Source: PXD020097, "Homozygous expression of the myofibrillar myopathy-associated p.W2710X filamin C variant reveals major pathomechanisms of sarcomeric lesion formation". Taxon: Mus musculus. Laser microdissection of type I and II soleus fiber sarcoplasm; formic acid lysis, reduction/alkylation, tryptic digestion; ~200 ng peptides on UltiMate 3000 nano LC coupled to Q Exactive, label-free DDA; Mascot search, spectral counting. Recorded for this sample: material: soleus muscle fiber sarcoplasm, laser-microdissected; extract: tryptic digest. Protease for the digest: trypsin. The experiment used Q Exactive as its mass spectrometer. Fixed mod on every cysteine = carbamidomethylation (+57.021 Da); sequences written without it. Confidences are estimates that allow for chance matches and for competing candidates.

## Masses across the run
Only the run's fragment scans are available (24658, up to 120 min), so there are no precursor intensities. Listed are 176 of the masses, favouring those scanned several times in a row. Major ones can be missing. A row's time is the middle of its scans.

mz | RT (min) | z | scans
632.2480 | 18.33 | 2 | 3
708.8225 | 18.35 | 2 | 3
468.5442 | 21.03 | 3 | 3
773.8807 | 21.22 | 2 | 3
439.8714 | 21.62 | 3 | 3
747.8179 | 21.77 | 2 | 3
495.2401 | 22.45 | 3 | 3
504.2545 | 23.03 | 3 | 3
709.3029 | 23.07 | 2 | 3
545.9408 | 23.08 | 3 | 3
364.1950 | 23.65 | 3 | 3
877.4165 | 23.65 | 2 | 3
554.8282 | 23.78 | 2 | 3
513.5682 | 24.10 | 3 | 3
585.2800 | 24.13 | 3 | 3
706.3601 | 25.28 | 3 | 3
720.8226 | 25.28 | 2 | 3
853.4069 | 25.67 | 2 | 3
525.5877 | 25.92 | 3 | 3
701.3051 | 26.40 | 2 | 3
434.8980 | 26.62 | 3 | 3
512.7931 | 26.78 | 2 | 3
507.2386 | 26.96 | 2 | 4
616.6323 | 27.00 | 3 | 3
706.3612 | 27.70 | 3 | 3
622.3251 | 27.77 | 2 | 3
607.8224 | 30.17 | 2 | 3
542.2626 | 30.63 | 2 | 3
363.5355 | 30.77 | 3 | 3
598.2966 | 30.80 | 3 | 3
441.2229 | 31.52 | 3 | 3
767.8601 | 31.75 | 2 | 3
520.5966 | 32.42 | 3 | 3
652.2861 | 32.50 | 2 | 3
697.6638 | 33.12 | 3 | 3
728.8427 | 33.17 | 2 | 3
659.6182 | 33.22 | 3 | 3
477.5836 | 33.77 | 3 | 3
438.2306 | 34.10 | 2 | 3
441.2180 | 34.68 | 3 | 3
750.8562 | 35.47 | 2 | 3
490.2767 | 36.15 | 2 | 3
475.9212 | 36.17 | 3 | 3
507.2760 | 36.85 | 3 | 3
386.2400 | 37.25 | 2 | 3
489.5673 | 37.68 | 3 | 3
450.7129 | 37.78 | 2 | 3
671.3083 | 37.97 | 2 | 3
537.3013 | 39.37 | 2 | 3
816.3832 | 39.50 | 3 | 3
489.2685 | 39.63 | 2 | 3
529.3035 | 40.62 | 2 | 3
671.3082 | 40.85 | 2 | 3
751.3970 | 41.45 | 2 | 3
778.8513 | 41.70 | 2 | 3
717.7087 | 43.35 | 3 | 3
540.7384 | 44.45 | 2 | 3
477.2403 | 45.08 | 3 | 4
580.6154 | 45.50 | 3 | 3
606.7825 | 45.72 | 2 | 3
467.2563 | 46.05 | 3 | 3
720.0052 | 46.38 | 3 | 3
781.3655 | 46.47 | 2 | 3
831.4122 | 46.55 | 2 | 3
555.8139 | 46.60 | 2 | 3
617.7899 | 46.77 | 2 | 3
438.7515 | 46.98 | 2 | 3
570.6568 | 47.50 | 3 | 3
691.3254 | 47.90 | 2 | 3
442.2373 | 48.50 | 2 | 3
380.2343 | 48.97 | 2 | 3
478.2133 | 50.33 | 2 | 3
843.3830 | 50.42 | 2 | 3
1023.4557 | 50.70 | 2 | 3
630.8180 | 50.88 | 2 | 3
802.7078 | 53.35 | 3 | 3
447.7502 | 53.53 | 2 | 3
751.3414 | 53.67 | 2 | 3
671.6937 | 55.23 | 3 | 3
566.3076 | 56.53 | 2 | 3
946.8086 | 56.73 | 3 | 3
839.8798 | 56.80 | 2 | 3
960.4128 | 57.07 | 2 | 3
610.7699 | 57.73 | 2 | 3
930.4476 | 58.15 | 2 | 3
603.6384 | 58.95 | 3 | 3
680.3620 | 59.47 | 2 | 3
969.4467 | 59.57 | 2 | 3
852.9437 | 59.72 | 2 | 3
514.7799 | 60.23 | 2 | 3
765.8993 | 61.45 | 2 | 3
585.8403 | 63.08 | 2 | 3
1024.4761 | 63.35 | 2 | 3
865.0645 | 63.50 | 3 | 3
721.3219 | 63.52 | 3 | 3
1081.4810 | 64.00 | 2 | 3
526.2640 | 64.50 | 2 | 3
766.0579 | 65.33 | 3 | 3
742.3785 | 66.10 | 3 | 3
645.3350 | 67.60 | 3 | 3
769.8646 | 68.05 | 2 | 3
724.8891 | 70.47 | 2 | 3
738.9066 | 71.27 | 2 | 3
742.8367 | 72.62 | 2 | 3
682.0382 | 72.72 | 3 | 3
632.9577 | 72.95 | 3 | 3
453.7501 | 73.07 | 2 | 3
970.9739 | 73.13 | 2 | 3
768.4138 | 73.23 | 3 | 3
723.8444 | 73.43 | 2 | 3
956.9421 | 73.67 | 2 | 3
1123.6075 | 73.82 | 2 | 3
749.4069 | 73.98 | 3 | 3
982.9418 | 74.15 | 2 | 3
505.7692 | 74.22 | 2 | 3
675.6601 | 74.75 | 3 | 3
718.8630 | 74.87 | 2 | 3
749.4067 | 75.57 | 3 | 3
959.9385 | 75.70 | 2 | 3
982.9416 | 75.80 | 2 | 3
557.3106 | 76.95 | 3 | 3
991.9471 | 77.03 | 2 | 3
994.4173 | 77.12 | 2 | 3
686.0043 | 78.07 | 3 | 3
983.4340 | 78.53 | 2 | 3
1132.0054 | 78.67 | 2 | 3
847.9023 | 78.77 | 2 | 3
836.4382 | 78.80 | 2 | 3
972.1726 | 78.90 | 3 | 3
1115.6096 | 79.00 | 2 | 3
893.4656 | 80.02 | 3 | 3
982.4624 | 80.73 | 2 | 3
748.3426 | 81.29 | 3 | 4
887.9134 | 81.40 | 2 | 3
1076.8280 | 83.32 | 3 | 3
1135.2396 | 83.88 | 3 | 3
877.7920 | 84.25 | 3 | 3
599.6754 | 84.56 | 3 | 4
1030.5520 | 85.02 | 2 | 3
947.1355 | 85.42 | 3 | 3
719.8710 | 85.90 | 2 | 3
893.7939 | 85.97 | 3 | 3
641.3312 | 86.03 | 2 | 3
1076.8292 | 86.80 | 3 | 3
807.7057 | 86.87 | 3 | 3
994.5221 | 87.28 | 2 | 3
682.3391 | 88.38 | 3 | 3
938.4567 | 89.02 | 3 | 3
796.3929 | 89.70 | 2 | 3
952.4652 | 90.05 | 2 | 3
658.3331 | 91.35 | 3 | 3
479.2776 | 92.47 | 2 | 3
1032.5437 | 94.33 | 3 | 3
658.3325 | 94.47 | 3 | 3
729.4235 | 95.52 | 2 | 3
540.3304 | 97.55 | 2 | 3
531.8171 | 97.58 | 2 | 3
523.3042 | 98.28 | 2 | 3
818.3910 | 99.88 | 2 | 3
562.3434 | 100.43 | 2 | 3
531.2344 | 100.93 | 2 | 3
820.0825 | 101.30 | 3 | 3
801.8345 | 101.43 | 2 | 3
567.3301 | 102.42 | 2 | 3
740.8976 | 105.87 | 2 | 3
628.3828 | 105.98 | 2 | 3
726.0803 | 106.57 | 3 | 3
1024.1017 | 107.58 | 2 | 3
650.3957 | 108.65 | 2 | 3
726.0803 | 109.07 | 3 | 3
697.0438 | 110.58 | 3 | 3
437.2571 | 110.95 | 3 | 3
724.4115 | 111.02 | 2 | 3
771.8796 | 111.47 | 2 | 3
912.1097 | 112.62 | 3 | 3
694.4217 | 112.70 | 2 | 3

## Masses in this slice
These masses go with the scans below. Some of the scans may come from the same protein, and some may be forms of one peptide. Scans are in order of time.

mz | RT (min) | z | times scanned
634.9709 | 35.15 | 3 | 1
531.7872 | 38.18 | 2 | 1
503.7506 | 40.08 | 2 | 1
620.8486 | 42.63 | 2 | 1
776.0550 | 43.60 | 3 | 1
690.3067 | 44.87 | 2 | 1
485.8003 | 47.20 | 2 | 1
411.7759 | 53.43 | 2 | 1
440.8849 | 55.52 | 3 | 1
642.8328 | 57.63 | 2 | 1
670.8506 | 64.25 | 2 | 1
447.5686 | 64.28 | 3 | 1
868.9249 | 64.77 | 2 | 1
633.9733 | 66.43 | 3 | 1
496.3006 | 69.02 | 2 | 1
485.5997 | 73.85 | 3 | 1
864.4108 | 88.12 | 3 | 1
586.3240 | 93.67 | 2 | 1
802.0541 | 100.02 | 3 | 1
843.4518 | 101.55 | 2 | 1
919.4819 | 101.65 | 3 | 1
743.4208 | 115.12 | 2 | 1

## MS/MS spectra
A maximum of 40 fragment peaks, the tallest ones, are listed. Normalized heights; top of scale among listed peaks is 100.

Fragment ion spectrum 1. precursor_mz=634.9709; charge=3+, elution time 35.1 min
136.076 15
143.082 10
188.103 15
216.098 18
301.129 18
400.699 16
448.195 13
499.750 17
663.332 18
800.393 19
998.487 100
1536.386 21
Fragment annotation: {"663.332": "y6", "800.393": "y7 +H", "400.699": "y7²⁺", "998.487": "y9 +PT", "499.750": "y9²⁺", "216.098": "b2 +NT", "188.103": "a2", "301.129": "int(YH)", "448.195": "int(FYH)", "136.076": "imm. Y"}
Assignment: NTEFYHIPTHSDASK[+27.9949]K - unlikely

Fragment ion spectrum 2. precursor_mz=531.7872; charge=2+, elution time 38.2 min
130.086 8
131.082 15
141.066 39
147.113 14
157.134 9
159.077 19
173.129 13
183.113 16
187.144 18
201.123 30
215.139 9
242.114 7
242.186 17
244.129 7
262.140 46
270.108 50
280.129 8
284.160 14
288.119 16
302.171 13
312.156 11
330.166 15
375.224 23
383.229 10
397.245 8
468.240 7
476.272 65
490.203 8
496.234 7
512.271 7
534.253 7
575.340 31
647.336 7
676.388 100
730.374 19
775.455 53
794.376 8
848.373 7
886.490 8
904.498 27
Fragment annotation: {"147.113": "y1 +K", "262.140": "y2 +D", "375.224": "y3 +I", "476.272": "y4 +T", "575.340": "y5 +V", "676.388": "y6 +T", "775.455": "y7 +V", "904.498": "y8 +E", "159.077": "b2 +GT", "288.119": "b3 +E", "130.086": "y1-NH3", "244.129": "y2-H2O", "886.490": "y8-H2O", "141.066": "b2-H2O", "270.108": "b3-H2O", "131.082": "a2", "173.129": "int(VT-CO)", "183.113": "int(VT-H2O)", "187.144": "int(TI-CO)", "201.123": "int(VT)", "215.139": "int(TI)", "284.160": "int(TVT-H2O)", "302.171": "int(TVT)", "312.156": "int(TEV-H2O)", "330.166": "int(TEV)"}
Assignment: GTEVTVTIDK - confident

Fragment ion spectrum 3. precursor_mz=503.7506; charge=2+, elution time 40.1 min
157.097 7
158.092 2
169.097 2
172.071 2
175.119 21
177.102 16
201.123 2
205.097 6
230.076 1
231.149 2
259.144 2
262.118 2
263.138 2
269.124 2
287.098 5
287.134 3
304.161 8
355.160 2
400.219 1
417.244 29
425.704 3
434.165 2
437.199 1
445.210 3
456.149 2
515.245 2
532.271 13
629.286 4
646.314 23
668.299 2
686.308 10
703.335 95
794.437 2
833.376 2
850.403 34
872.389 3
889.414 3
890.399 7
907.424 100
Fragment annotation: {"175.119": "y1 +R", "417.244": "y3 +LE", "532.271": "y4 +D", "646.314": "y5 +N", "850.403": "y7 +FG", "425.704": "y7²⁺", "907.424": "y8 +G", "157.097": "b2 +VG", "304.161": "b3 +F", "703.335": "b7", "158.092": "y1-NH3", "287.134": "y2-NH3", "400.219": "y3-NH3", "515.245": "y4-NH3", "629.286": "y5-NH3", "833.376": "y7-NH3", "889.414": "y8-H2O", "890.399": "y8-NH3", "445.210": "y8-H2O²⁺", "686.308": "b7-NH3", "172.071": "int(GN)", "177.102": "int(GF-CO)", "205.097": "int(GF)", "230.076": "int(ND)", "262.118": "int(GFG)", "287.098": "int(GND)", "434.165": "int(FGND)"}
Assignment: VGFGNDLER - confident

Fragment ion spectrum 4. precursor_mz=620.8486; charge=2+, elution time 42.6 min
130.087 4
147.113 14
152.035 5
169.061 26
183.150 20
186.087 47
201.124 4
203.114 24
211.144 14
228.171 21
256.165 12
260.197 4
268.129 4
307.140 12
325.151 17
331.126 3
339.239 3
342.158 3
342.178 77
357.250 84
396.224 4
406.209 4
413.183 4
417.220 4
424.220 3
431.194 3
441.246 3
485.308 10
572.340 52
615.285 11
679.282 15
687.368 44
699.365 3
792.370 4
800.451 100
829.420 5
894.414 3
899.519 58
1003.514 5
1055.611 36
Fragment annotation: {"147.113": "y1 +K", "260.197": "y2 +I", "357.250": "y3 +P", "485.308": "y5 +GA", "572.340": "y6 +S", "687.368": "y7 +D", "800.451": "y8 +L", "899.519": "y9 +V", "1055.611": "y10 +K[+27.9949]", "186.087": "b2 +GQ", "342.178": "b3 +K[+27.9949]", "441.246": "b4 +V", "130.087": "y1-NH3", "339.239": "y3-H2O", "169.061": "b2-NH3", "325.151": "b3-NH3", "424.220": "b4-NH3", "183.150": "int(PI-CO)", "211.144": "int(PI)", "228.171": "int(K[+27.9949]V-CO)", "256.165": "int(K[+27.9949]V)", "331.126": "int(DSGA)"}
Assignment: GQK[+27.9949]VLDSGAPIK - probable

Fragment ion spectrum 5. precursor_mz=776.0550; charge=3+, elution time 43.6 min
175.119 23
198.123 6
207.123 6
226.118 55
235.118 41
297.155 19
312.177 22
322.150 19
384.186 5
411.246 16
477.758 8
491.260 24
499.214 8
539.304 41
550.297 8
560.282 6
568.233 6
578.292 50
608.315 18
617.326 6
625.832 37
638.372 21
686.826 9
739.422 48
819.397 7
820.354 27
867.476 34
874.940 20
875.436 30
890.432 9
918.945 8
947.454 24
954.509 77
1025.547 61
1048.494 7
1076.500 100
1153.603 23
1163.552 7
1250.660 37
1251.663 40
Fragment annotation: {"175.119": "y1 +R", "312.177": "y2 +H", "411.246": "y3 +V", "539.304": "y4 +Q", "638.372": "y5 +V", "739.422": "y6 +T", "867.476": "y7 +Q", "954.509": "y8 +S", "477.758": "y8²⁺", "1025.547": "y9 +A", "1153.603": "y10 +Q", "1250.660": "y11 +P", "625.832": "y11²⁺", "874.940": "y17²⁺", "491.260": "b4", "578.292": "b5 +S", "819.397": "b8 +PGS", "890.432": "b9 +A", "947.454": "b10 +G", "1076.500": "b11 +E", "686.826": "b14²⁺ +PQA", "560.282": "b5-H2O", "550.297": "a5", "198.123": "int(PQ-CO)", "207.123": "int(PH-CO)", "226.118": "int(PQ)", "235.118": "int(PH)", "297.155": "int(PQA)", "322.150": "int(PHS)", "384.186": "int(PQAS)", "499.214": "int(PGSAGE)", "875.436": "y17²⁺ isotope", "1251.663": "y11 isotope"}
Assignment: [+42.0106]-TLPHSPGSAGEPQASQTVQVHR - confident

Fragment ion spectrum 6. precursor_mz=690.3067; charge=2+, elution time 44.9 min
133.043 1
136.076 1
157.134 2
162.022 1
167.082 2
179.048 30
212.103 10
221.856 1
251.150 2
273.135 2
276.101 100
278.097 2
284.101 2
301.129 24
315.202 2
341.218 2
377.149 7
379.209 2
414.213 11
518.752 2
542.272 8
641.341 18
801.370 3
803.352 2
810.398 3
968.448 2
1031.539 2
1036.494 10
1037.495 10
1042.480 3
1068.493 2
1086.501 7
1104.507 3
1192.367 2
Fragment annotation: {"179.048": "y1 +C", "276.101": "y2 +P", "377.149": "y3 +T", "301.129": "b2 +YH", "414.213": "b3 +I", "542.272": "b4 +Q", "641.341": "b5 +V", "801.370": "b6 +C", "1104.507": "b9 +TTT", "1086.501": "b9-H2O", "273.135": "a2", "251.150": "int(HI)", "341.218": "int(IQV)", "379.209": "int(HIQ)", "133.043": "imm. C(cam)", "136.076": "imm. Y"}
Assignment: YHIQVCTTTPC - confident

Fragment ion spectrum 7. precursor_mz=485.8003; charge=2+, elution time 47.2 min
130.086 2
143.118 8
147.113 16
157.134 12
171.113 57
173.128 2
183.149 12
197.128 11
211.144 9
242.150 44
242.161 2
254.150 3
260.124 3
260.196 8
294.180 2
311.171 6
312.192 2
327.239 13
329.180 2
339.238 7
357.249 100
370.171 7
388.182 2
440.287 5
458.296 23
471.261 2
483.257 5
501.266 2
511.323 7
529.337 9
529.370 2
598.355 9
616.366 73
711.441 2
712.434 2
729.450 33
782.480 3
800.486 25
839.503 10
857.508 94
Fragment annotation: {"147.113": "y1 +K", "260.196": "y2 +L", "357.249": "y3 +P", "458.296": "y4 +T", "529.337": "y5 +A", "616.366": "y6 +S", "729.450": "y7 +L", "800.486": "y8 +A", "857.508": "y9 +G", "171.113": "b2 +IG", "242.150": "b3 +A", "130.086": "y1-NH3", "339.238": "y3-H2O", "440.287": "y4-H2O", "511.323": "y5-H2O", "598.355": "y6-H2O", "711.441": "y7-H2O", "782.480": "y8-H2O", "839.503": "y9-H2O", "143.118": "a2", "183.149": "int(PL-CO)", "211.144": "int(PL)", "260.124": "int(SAT)", "294.180": "int(TPL-H2O)", "312.192": "int(TPL)", "329.180": "int(GALS)"}
Assignment: IGALSATPLK - confident

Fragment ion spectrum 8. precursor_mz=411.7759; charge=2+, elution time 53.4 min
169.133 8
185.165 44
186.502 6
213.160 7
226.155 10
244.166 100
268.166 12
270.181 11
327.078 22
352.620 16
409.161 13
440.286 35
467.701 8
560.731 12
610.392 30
Fragment annotation: {"244.166": "y2 +PK", "440.286": "y4 +PV", "610.392": "y6 +GI", "213.160": "b2 +IV", "270.181": "b3 +G", "226.155": "y2-H2O", "185.165": "a2", "268.166": "int(GIP)"}
Assignment: IVGIPVPK - confident

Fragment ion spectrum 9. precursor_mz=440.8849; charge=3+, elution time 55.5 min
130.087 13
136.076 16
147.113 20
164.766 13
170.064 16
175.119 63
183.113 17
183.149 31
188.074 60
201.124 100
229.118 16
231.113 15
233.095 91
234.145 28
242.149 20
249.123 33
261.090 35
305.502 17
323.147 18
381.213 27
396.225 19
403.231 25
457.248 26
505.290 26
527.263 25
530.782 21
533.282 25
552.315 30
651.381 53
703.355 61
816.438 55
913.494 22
Fragment annotation: {"147.113": "y1 +K", "234.145": "y2 +S", "381.213": "y3 +F", "703.355": "y6 +NAH", "816.438": "y7 +L", "913.494": "y8 +P", "457.248": "y8²⁺", "530.782": "y9²⁺ +F", "261.090": "b2 +ME", "130.087": "y1-NH3", "233.095": "a2", "323.147": "int(NAH)", "396.225": "int(PLNA)", "533.282": "int(PLNAH)"}
Assignment: MEFPLNAHFSK - confident

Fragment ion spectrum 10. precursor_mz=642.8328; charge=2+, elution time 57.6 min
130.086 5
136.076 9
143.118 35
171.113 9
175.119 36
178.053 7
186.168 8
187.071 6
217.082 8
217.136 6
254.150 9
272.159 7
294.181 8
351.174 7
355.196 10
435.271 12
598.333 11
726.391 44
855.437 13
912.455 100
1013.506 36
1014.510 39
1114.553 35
Fragment annotation: {"175.119": "y1 +R", "435.271": "y3 +IF", "598.333": "y4 +Y", "726.391": "y5 +Q", "855.437": "y6 +E", "912.455": "y7 +G", "1013.506": "y8 +T", "1114.553": "y9 +T", "171.113": "b2 +GL", "272.159": "b3 +T", "254.150": "b3-H2O", "355.196": "b4-H2O", "143.118": "a2", "187.071": "int(GE)", "136.076": "imm. Y", "1014.510": "y8 isotope"}
Assignment: GLTTGEQYIFR - confident

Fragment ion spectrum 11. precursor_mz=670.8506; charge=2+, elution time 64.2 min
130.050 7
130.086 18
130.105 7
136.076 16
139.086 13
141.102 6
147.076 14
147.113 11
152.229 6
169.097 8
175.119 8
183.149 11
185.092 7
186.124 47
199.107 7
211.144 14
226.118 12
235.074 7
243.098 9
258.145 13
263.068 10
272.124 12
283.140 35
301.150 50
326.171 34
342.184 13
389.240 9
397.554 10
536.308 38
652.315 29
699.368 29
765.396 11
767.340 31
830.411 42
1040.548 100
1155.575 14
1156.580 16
Fragment annotation: {"147.113": "y1 +K", "389.240": "y3 +IE", "536.308": "y4 +F", "699.368": "y5 +Y", "830.411": "y6 +M", "1040.548": "y8 +PL", "1155.575": "y9 +D", "186.124": "b2 +GK", "301.150": "b3 +D", "130.086": "y1-NH3", "258.145": "y2-H2O", "169.097": "b2-NH3", "283.140": "b3-H2O", "183.149": "int(PL-CO)", "211.144": "int(PL)", "326.171": "int(DPL)", "342.184": "int(PLM)", "652.315": "int(PLMYF)", "765.396": "int(PLMYFI)", "136.076": "imm. Y", "1156.580": "y9 isotope"}
Assignment: GKDPLMYFIEK - confident

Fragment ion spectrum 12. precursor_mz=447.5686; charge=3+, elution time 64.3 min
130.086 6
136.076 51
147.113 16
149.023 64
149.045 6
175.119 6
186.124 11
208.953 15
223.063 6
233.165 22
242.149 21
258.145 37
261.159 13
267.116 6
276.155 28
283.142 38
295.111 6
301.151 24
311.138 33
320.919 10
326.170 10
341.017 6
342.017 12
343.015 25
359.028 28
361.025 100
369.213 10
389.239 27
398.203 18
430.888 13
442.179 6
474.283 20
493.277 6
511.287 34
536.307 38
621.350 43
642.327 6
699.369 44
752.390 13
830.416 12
The same neutral mass as scan 11, at another charge and at about the same time. Recurring here: scan 11's b2, b3, y1, y3, y4, y5 and y6.
Fragment annotation: {"147.113": "y1 +K", "276.155": "y2 +E", "389.239": "y3 +I", "536.307": "y4 +F", "699.369": "y5 +Y", "830.416": "y6 +M", "186.124": "b2 +GK", "301.151": "b3 +D", "398.203": "b4 +P", "511.287": "b5 +L", "642.327": "b6 +M", "130.086": "y1-NH3", "258.145": "y2-H2O", "283.142": "b3-H2O", "493.277": "b5-H2O", "233.165": "int(FI-CO)", "261.159": "int(FI)", "267.116": "int(MY-CO)", "295.111": "int(MY)", "311.138": "int(YF)", "326.170": "int(DPL)", "442.179": "int(MYF)", "136.076": "imm. Y"}
Assignment: GKDPLMYFIEK - confident

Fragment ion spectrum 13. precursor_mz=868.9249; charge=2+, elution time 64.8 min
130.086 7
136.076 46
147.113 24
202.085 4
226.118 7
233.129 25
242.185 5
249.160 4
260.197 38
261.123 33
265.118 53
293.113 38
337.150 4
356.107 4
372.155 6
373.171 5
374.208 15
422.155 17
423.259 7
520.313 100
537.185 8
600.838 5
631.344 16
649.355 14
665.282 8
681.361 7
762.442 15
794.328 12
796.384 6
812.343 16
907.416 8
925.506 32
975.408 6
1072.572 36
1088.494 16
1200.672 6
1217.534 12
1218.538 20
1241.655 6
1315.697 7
Fragment annotation: {"147.113": "y1 +K", "260.197": "y2 +L", "423.259": "y3 +Y", "520.313": "y4 +P", "649.355": "y5 +E", "762.442": "y6 +L", "925.506": "y7 +Y", "1072.572": "y8 +F", "1200.672": "y9 +K", "600.838": "y9²⁺", "1315.697": "y10 +D", "293.113": "b2 +YE", "422.155": "b3 +E", "537.185": "b4 +D", "665.282": "b5 +K", "812.343": "b6 +F", "975.408": "b7 +Y", "1088.494": "b8 +L", "1217.534": "b9 +E", "130.086": "y1-NH3", "242.185": "y2-H2O", "631.344": "y5-H2O", "794.328": "b6-H2O", "265.118": "a2", "233.129": "int(PY-CO)", "261.123": "int(PY)", "373.171": "int(EDK)", "374.208": "int(PYL)", "136.076": "imm. Y"}
Assignment: YEEDKFYLEPYLK - confident

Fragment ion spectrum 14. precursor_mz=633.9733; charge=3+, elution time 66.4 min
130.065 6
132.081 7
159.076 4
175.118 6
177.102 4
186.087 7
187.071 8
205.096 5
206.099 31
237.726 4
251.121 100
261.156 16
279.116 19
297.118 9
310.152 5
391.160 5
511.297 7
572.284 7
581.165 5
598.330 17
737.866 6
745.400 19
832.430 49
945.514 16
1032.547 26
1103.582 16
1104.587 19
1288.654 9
Fragment annotation: {"261.156": "y2 +NK", "511.297": "y4 +HL", "598.330": "y5 +S", "745.400": "y6 +F", "832.430": "y7 +S", "945.514": "y8 +L", "1032.547": "y9 +S", "1103.582": "y10 +A", "1288.654": "y12 +GQ", "737.866": "y14²⁺ +GE", "279.116": "b2 +MF", "251.121": "a2", "159.076": "int(AS)", "177.102": "int(FG-CO)", "186.087": "int(GQ)", "187.071": "int(GE)", "205.096": "int(FG)", "391.160": "int(FGEG)", "1104.587": "y10 isotope"}
Assignment: MFFGEGQASLSFSHLNK - confident

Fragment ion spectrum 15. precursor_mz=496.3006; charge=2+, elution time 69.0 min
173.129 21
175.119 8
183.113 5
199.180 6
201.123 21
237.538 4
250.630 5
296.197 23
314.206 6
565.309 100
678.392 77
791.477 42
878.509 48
Fragment annotation: {"175.119": "y1 +R", "565.309": "y4 +SK[+27.9949]F", "678.392": "y5 +L", "791.477": "y6 +L", "878.509": "y7 +S", "201.123": "b2 +LS", "314.206": "b3 +L", "183.113": "b2-H2O", "296.197": "b3-H2O", "173.129": "a2"}
Assignment: LSLLSK[+27.9949]FR - probable

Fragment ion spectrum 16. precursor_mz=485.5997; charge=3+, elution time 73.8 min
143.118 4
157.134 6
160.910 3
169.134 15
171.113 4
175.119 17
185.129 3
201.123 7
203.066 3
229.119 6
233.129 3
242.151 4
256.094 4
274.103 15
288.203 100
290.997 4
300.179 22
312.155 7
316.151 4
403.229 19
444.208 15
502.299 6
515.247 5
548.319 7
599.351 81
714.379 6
Fragment annotation: {"175.119": "y1 +R", "288.203": "y2 +L", "403.229": "y3 +D", "502.299": "y4 +V", "599.351": "y5 +P", "300.179": "y5²⁺", "714.379": "y6 +D", "201.123": "b2 +IS", "316.151": "b3 +D", "143.118": "int(AV-CO)", "157.134": "int(AL-CO)", "171.113": "int(AV)", "185.129": "int(AL)", "203.066": "int(SD)", "229.119": "int(LD)", "242.151": "int(AVA)", "256.094": "int(SDA-H2O)", "274.103": "int(SDA)", "312.155": "int(DPV)"}
Assignment: ISDAVAALDPVDLR - confident

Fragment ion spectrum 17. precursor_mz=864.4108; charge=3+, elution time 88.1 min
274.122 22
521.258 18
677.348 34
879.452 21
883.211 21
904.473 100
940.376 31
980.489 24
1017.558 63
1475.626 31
Fragment annotation: {"521.258": "y5", "677.348": "y6 +K[+27.9949]", "904.473": "y8 +NL", "1017.558": "y9 +I", "1475.626": "b13", "940.376": "b8-H2O"}
Assignment: EGNDLYHEMIESGVINLK[+27.9949]DATSK - possible

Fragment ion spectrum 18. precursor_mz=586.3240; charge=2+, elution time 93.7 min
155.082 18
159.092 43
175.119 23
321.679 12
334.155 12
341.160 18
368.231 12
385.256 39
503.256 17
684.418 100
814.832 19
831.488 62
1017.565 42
Fragment annotation: {"175.119": "y1 +R", "385.256": "y3 +PL", "684.418": "y5 +WI", "831.488": "y6 +F", "1017.565": "y7 +W", "155.082": "b2 +GP", "341.160": "b3 +W", "368.231": "y3-NH3", "334.155": "int(WF)", "159.092": "imm. W"}
Assignment: GPWFWIPLR - confident

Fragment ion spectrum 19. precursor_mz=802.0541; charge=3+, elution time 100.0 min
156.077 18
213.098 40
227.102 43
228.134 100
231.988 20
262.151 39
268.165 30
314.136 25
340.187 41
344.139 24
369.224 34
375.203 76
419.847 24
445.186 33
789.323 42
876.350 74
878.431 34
Fragment annotation: {"156.077": "y1 +H", "213.098": "y2 +G", "344.139": "y3 +M", "445.186": "y4 +T", "789.323": "y7 +TNE", "876.350": "y8 +S", "228.134": "b2 +LN", "375.203": "b3 +F", "227.102": "int(PE)", "268.165": "int(PAV)", "314.136": "int(SPE)", "340.187": "int(PEL)"}
Assignment: LNFLSPELPAVAEFSTNETMGH - probable

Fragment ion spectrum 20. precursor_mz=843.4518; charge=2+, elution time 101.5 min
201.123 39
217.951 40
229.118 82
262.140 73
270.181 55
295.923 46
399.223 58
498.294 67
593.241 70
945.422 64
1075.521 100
Fragment annotation: {"262.140": "y2 +DK", "593.241": "y5 +SED", "1075.521": "y9", "270.181": "b3 +GLV", "399.223": "b4 +E", "498.294": "b5 +V", "945.422": "y8-NH3", "201.123": "int(LS)", "229.118": "int(VE)"}
Assignment: GLVEVIIQQLSEDDK - probable

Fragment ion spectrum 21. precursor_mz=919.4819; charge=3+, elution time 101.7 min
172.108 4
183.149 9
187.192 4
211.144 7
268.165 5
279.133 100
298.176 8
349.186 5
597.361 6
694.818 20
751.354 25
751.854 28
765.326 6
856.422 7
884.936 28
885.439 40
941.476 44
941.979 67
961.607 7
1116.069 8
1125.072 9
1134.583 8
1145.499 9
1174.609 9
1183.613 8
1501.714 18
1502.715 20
Fragment annotation: {"279.133": "y2 +PY", "1145.499": "b9", "694.818": "b12²⁺ +SVG", "1501.714": "b13 +L", "751.354": "b13²⁺", "856.422": "b15²⁺ +PI", "884.936": "b16²⁺ +G", "941.476": "b17²⁺ +L", "1125.072": "b21-NH3²⁺", "1174.609": "b22-NH3²⁺", "183.149": "int(LP-CO)", "211.144": "int(LP)", "268.165": "int(GLP)", "298.176": "int(PLS)", "597.361": "int(PLSSVI)", "751.854": "b13²⁺ isotope", "885.439": "b16²⁺ isotope", "941.979": "b17²⁺ isotope", "1502.715": "b13 isotope"}
Assignment: YRGEEEPFHSVGLPIGLPLSSVIPY - probable

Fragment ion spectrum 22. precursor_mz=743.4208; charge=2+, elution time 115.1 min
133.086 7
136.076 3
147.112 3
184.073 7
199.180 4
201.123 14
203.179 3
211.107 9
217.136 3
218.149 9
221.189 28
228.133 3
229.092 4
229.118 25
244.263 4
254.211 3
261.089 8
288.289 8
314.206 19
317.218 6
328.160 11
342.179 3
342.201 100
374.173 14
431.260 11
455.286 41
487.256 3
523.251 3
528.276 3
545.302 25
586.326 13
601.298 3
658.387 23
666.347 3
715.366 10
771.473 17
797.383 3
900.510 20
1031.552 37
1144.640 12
Fragment annotation: {"147.112": "y1 +K", "218.149": "y2 +A", "317.218": "y3 +V", "431.260": "y4 +N", "545.302": "y5 +N", "658.387": "y6 +I", "771.473": "y7 +L", "900.510": "y8 +E", "1031.552": "y9 +M", "1144.640": "y10 +I", "229.118": "b2 +[+27.9949]-TV", "342.201": "b3 +L", "455.286": "b4 +I", "586.326": "b5 +M", "715.366": "b6 +E", "528.276": "y5-NH3", "211.107": "b2-H2O", "201.123": "a2", "314.206": "a3", "228.133": "int(IN)", "229.092": "int(NN)", "261.089": "int(ME)", "328.160": "int(NNV)", "342.179": "int(INN)", "374.173": "int(IME)", "487.256": "int(LIME)"}
Assignment: [+27.9949]-TVLIMELINNVAK - probable

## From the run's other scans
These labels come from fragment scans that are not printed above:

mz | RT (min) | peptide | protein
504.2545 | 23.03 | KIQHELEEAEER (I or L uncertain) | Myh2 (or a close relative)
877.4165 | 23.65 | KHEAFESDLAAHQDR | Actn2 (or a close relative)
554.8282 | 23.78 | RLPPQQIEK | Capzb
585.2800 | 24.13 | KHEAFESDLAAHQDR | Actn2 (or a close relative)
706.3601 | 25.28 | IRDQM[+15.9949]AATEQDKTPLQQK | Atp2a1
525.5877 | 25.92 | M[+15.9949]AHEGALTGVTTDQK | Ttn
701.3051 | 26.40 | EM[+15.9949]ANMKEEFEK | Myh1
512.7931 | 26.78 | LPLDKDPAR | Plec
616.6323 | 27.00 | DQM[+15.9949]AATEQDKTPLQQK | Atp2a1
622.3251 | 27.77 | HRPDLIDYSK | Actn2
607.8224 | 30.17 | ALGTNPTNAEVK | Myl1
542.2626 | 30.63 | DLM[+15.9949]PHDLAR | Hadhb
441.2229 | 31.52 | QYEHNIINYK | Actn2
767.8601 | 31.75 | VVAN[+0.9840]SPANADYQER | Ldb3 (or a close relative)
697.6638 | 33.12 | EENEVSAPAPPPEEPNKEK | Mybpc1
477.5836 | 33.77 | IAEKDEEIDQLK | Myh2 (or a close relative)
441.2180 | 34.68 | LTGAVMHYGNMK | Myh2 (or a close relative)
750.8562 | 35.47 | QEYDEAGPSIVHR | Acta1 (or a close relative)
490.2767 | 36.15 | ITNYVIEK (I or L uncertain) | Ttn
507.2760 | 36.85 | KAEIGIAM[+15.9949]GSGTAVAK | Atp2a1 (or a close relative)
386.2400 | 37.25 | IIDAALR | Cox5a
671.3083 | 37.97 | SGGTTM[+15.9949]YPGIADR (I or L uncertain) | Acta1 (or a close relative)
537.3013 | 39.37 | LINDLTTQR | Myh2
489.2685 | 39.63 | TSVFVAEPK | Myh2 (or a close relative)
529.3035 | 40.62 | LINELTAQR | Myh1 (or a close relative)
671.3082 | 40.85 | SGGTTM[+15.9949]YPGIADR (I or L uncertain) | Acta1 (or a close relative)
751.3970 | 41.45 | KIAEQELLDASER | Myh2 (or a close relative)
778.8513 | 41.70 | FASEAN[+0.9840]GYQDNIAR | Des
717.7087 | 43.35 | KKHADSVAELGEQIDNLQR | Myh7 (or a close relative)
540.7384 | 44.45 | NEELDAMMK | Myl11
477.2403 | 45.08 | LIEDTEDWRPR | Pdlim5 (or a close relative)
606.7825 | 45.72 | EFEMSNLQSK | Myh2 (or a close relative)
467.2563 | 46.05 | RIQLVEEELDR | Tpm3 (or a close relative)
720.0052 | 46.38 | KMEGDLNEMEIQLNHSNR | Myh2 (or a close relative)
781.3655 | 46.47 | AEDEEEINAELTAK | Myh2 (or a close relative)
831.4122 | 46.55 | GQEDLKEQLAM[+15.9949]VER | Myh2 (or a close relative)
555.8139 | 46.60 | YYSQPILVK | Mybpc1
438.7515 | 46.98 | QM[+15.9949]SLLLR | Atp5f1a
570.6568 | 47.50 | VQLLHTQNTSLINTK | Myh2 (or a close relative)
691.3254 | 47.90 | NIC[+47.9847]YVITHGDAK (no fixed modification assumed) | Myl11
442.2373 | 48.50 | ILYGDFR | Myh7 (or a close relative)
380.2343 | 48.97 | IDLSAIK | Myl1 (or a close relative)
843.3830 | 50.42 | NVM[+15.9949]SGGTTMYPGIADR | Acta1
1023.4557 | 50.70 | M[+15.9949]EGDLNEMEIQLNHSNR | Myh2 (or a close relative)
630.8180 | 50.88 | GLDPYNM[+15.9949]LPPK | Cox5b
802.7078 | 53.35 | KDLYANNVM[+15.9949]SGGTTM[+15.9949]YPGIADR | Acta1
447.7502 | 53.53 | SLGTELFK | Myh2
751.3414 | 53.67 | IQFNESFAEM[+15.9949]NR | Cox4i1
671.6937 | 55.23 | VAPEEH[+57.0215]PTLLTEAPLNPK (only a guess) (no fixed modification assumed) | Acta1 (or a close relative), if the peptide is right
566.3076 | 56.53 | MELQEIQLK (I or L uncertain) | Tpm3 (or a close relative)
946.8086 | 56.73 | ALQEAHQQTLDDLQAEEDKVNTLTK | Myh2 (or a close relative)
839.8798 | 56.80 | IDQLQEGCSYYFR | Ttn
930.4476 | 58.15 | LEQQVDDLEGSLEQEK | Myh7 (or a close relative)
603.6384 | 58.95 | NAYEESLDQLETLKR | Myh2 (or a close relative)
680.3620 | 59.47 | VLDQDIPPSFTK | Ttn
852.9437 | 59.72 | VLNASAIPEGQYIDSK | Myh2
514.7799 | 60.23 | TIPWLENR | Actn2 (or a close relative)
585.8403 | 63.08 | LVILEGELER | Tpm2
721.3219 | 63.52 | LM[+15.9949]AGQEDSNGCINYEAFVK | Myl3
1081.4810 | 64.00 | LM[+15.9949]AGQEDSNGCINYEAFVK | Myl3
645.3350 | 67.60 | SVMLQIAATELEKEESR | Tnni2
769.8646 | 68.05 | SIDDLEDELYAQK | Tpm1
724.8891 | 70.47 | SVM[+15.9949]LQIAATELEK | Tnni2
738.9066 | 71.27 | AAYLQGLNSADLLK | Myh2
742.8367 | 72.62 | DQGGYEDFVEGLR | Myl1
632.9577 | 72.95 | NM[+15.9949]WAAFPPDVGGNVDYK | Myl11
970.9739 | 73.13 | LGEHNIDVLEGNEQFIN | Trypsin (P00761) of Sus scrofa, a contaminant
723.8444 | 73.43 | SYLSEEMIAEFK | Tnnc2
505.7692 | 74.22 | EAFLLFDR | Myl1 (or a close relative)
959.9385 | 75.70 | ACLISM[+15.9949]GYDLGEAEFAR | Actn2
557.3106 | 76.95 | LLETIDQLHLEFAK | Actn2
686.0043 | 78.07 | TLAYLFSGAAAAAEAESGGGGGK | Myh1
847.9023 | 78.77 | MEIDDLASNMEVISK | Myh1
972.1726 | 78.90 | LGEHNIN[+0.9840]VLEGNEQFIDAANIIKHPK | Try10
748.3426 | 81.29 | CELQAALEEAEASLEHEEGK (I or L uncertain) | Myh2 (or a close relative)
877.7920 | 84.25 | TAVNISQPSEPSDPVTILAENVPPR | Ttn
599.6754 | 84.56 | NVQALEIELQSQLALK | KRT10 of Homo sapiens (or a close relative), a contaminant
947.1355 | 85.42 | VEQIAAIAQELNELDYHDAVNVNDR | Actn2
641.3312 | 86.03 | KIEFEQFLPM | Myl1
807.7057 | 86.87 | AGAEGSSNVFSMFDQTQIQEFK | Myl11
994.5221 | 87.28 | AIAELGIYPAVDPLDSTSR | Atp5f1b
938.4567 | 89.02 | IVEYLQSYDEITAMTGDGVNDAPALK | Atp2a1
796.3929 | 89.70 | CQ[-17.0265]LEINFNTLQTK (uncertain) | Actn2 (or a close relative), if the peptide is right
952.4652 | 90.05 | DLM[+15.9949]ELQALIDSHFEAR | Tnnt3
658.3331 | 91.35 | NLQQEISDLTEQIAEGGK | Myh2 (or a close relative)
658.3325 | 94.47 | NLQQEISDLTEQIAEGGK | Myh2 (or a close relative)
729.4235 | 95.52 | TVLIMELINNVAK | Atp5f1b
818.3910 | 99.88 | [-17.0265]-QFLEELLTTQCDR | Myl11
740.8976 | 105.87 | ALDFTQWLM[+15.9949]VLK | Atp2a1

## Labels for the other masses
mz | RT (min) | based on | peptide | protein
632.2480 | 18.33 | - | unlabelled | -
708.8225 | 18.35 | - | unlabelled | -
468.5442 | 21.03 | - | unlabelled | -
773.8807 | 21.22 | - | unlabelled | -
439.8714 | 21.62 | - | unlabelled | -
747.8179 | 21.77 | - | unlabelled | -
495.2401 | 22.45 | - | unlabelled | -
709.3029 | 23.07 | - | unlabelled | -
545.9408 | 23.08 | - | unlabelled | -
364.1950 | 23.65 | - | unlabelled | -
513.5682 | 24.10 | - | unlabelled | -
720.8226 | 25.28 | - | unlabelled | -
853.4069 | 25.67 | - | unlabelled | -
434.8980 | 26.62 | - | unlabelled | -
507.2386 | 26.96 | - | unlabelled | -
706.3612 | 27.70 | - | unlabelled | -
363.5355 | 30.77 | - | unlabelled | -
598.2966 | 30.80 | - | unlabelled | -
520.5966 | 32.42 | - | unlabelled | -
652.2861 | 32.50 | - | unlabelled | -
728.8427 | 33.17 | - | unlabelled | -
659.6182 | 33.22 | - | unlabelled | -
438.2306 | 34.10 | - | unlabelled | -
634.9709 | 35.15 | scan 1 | NTEFYHIPTHSDASK[+27.9949]K (only a guess) | Pdlim5 (or a close relative), if the peptide is right
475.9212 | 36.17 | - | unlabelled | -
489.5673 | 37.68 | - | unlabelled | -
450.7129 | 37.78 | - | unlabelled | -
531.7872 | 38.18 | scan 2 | GTEVTVTIDK | Myom3
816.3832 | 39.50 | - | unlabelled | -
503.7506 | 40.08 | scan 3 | VGFGNDLER | Myom3
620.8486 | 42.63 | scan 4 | GQK[+27.9949]VLDSGAPIK | Atp5f1b
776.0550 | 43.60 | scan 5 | [+42.0106]-TLPHSPGSAGEPQASQTVQVHR | Myom3
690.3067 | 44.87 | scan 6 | YHIQVCTTTPC | Ndufv2
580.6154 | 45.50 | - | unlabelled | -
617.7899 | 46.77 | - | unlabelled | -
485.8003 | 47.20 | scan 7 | IGALSATPLK | Myom3
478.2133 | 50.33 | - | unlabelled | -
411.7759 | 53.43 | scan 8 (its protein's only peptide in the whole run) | IVGIPVPK | Mypn (rests on one peptide)
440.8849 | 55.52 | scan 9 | MEFPLNAHFSK | Col6a3
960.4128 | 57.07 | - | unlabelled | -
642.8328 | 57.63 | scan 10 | GLTTGEQYIFR | Myom2
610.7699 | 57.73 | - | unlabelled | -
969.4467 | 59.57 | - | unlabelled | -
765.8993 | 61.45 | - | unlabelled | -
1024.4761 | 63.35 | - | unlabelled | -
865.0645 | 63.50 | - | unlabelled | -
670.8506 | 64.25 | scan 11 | GKDPLMYFIEK | Myom2
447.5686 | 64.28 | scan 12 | GKDPLMYFIEK | Myom2
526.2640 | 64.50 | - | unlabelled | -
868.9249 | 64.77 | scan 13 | YEEDKFYLEPYLK | Uqcrb
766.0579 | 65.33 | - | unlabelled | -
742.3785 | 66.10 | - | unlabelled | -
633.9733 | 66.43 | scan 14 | MFFGEGQASLSFSHLNK | Myom2
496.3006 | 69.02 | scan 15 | LSLLSK[+27.9949]FR | Hadhb (or a close relative)
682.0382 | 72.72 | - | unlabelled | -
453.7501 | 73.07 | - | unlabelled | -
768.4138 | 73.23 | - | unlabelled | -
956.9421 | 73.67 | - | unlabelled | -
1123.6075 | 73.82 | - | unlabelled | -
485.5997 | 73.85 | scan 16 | ISDAVAALDPVDLR | Myom2
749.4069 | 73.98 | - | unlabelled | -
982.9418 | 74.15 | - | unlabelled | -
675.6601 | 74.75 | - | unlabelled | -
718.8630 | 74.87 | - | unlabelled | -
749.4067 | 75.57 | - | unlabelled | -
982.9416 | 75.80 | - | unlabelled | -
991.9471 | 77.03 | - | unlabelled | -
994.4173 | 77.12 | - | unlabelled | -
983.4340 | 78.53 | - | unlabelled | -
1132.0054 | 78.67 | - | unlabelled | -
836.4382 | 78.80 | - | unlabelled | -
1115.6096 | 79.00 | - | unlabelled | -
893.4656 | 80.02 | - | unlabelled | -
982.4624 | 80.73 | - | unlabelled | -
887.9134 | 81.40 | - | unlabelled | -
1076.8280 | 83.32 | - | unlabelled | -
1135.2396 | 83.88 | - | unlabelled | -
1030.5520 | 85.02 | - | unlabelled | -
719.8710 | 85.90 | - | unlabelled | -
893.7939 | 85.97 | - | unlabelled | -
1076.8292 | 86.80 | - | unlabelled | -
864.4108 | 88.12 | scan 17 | EGNDLYHEMIESGVINLK[+27.9949]DATSK (only a guess) | Atp5f1b, if the peptide is right
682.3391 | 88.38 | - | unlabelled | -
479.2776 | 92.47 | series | likely an ethoxylated polymer, in a series with steps of C2H4O | -
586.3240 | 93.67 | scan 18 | GPWFWIPLR | Myom3
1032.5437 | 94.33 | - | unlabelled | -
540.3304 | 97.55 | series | likely an ethoxylated polymer, in a series with steps of C2H4O | -
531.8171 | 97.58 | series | likely an ethoxylated polymer, in a series with steps of C2H4O | -
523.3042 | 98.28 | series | likely an ethoxylated polymer, in a series with steps of C2H4O | -
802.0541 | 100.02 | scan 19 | LNFLSPELPAVAEFSTNETMGH | Hadhb
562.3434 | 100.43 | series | likely an ethoxylated polymer, in a series with steps of C2H4O | -
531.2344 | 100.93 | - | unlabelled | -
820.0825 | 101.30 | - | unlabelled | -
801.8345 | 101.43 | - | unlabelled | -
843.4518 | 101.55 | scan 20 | GLVEVIIQQLSEDDK | Myom3
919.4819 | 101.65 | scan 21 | YRGEEEPFHSVGLPIGLPLSSVIPY | Myom2
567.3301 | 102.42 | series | likely an ethoxylated polymer, in a series with steps of C2H4O | -
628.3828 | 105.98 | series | likely an ethoxylated polymer, in a series with steps of C2H4O | -
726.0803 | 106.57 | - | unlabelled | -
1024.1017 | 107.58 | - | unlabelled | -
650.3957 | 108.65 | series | likely an ethoxylated polymer, in a series with steps of C2H4O | -
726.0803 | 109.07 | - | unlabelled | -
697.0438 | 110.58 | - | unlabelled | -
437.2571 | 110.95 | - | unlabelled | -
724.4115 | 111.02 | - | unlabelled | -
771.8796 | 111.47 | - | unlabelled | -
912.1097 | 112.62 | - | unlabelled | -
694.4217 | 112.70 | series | likely an ethoxylated polymer, in a series with steps of C2H4O | -
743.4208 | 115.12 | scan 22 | [+27.9949]-TVLIMELINNVAK | Atp5f1b

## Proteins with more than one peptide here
- Scans 2, 3, 5, 7, 18 and 20: 6 peptides of Myomesin-3 (Myom3, A2ABU4). These scans cover residues 2-23, 102-110, 153-161, 1063-1077, 1221-1230 and 1389-1398 of its 1439 residues.
- Scans 4 and 22: 2 peptides of ATP synthase F(1) complex catalytic subunit beta, mitochondrial (Atp5f1b, P56480). These scans cover residues 122-133 and 213-225 of its 529 residues. Scan 17 may belong here too.
- Scans 10, 11, 12, 14, 16 and 21: 5 peptides of Myomesin 2 (Myom2, Q14BI5). These scans cover residues 249-273, 331-347, 471-484, 538-548 and 673-683 of its 1463 residues.
- Scans 15 and 19: 2 peptides of Trifunctional enzyme subunit beta, mitochondrial (Hadhb, Q99JY0). These scans cover residues 197-226 of its 475 residues. 1 of the peptides could also come from a close relative.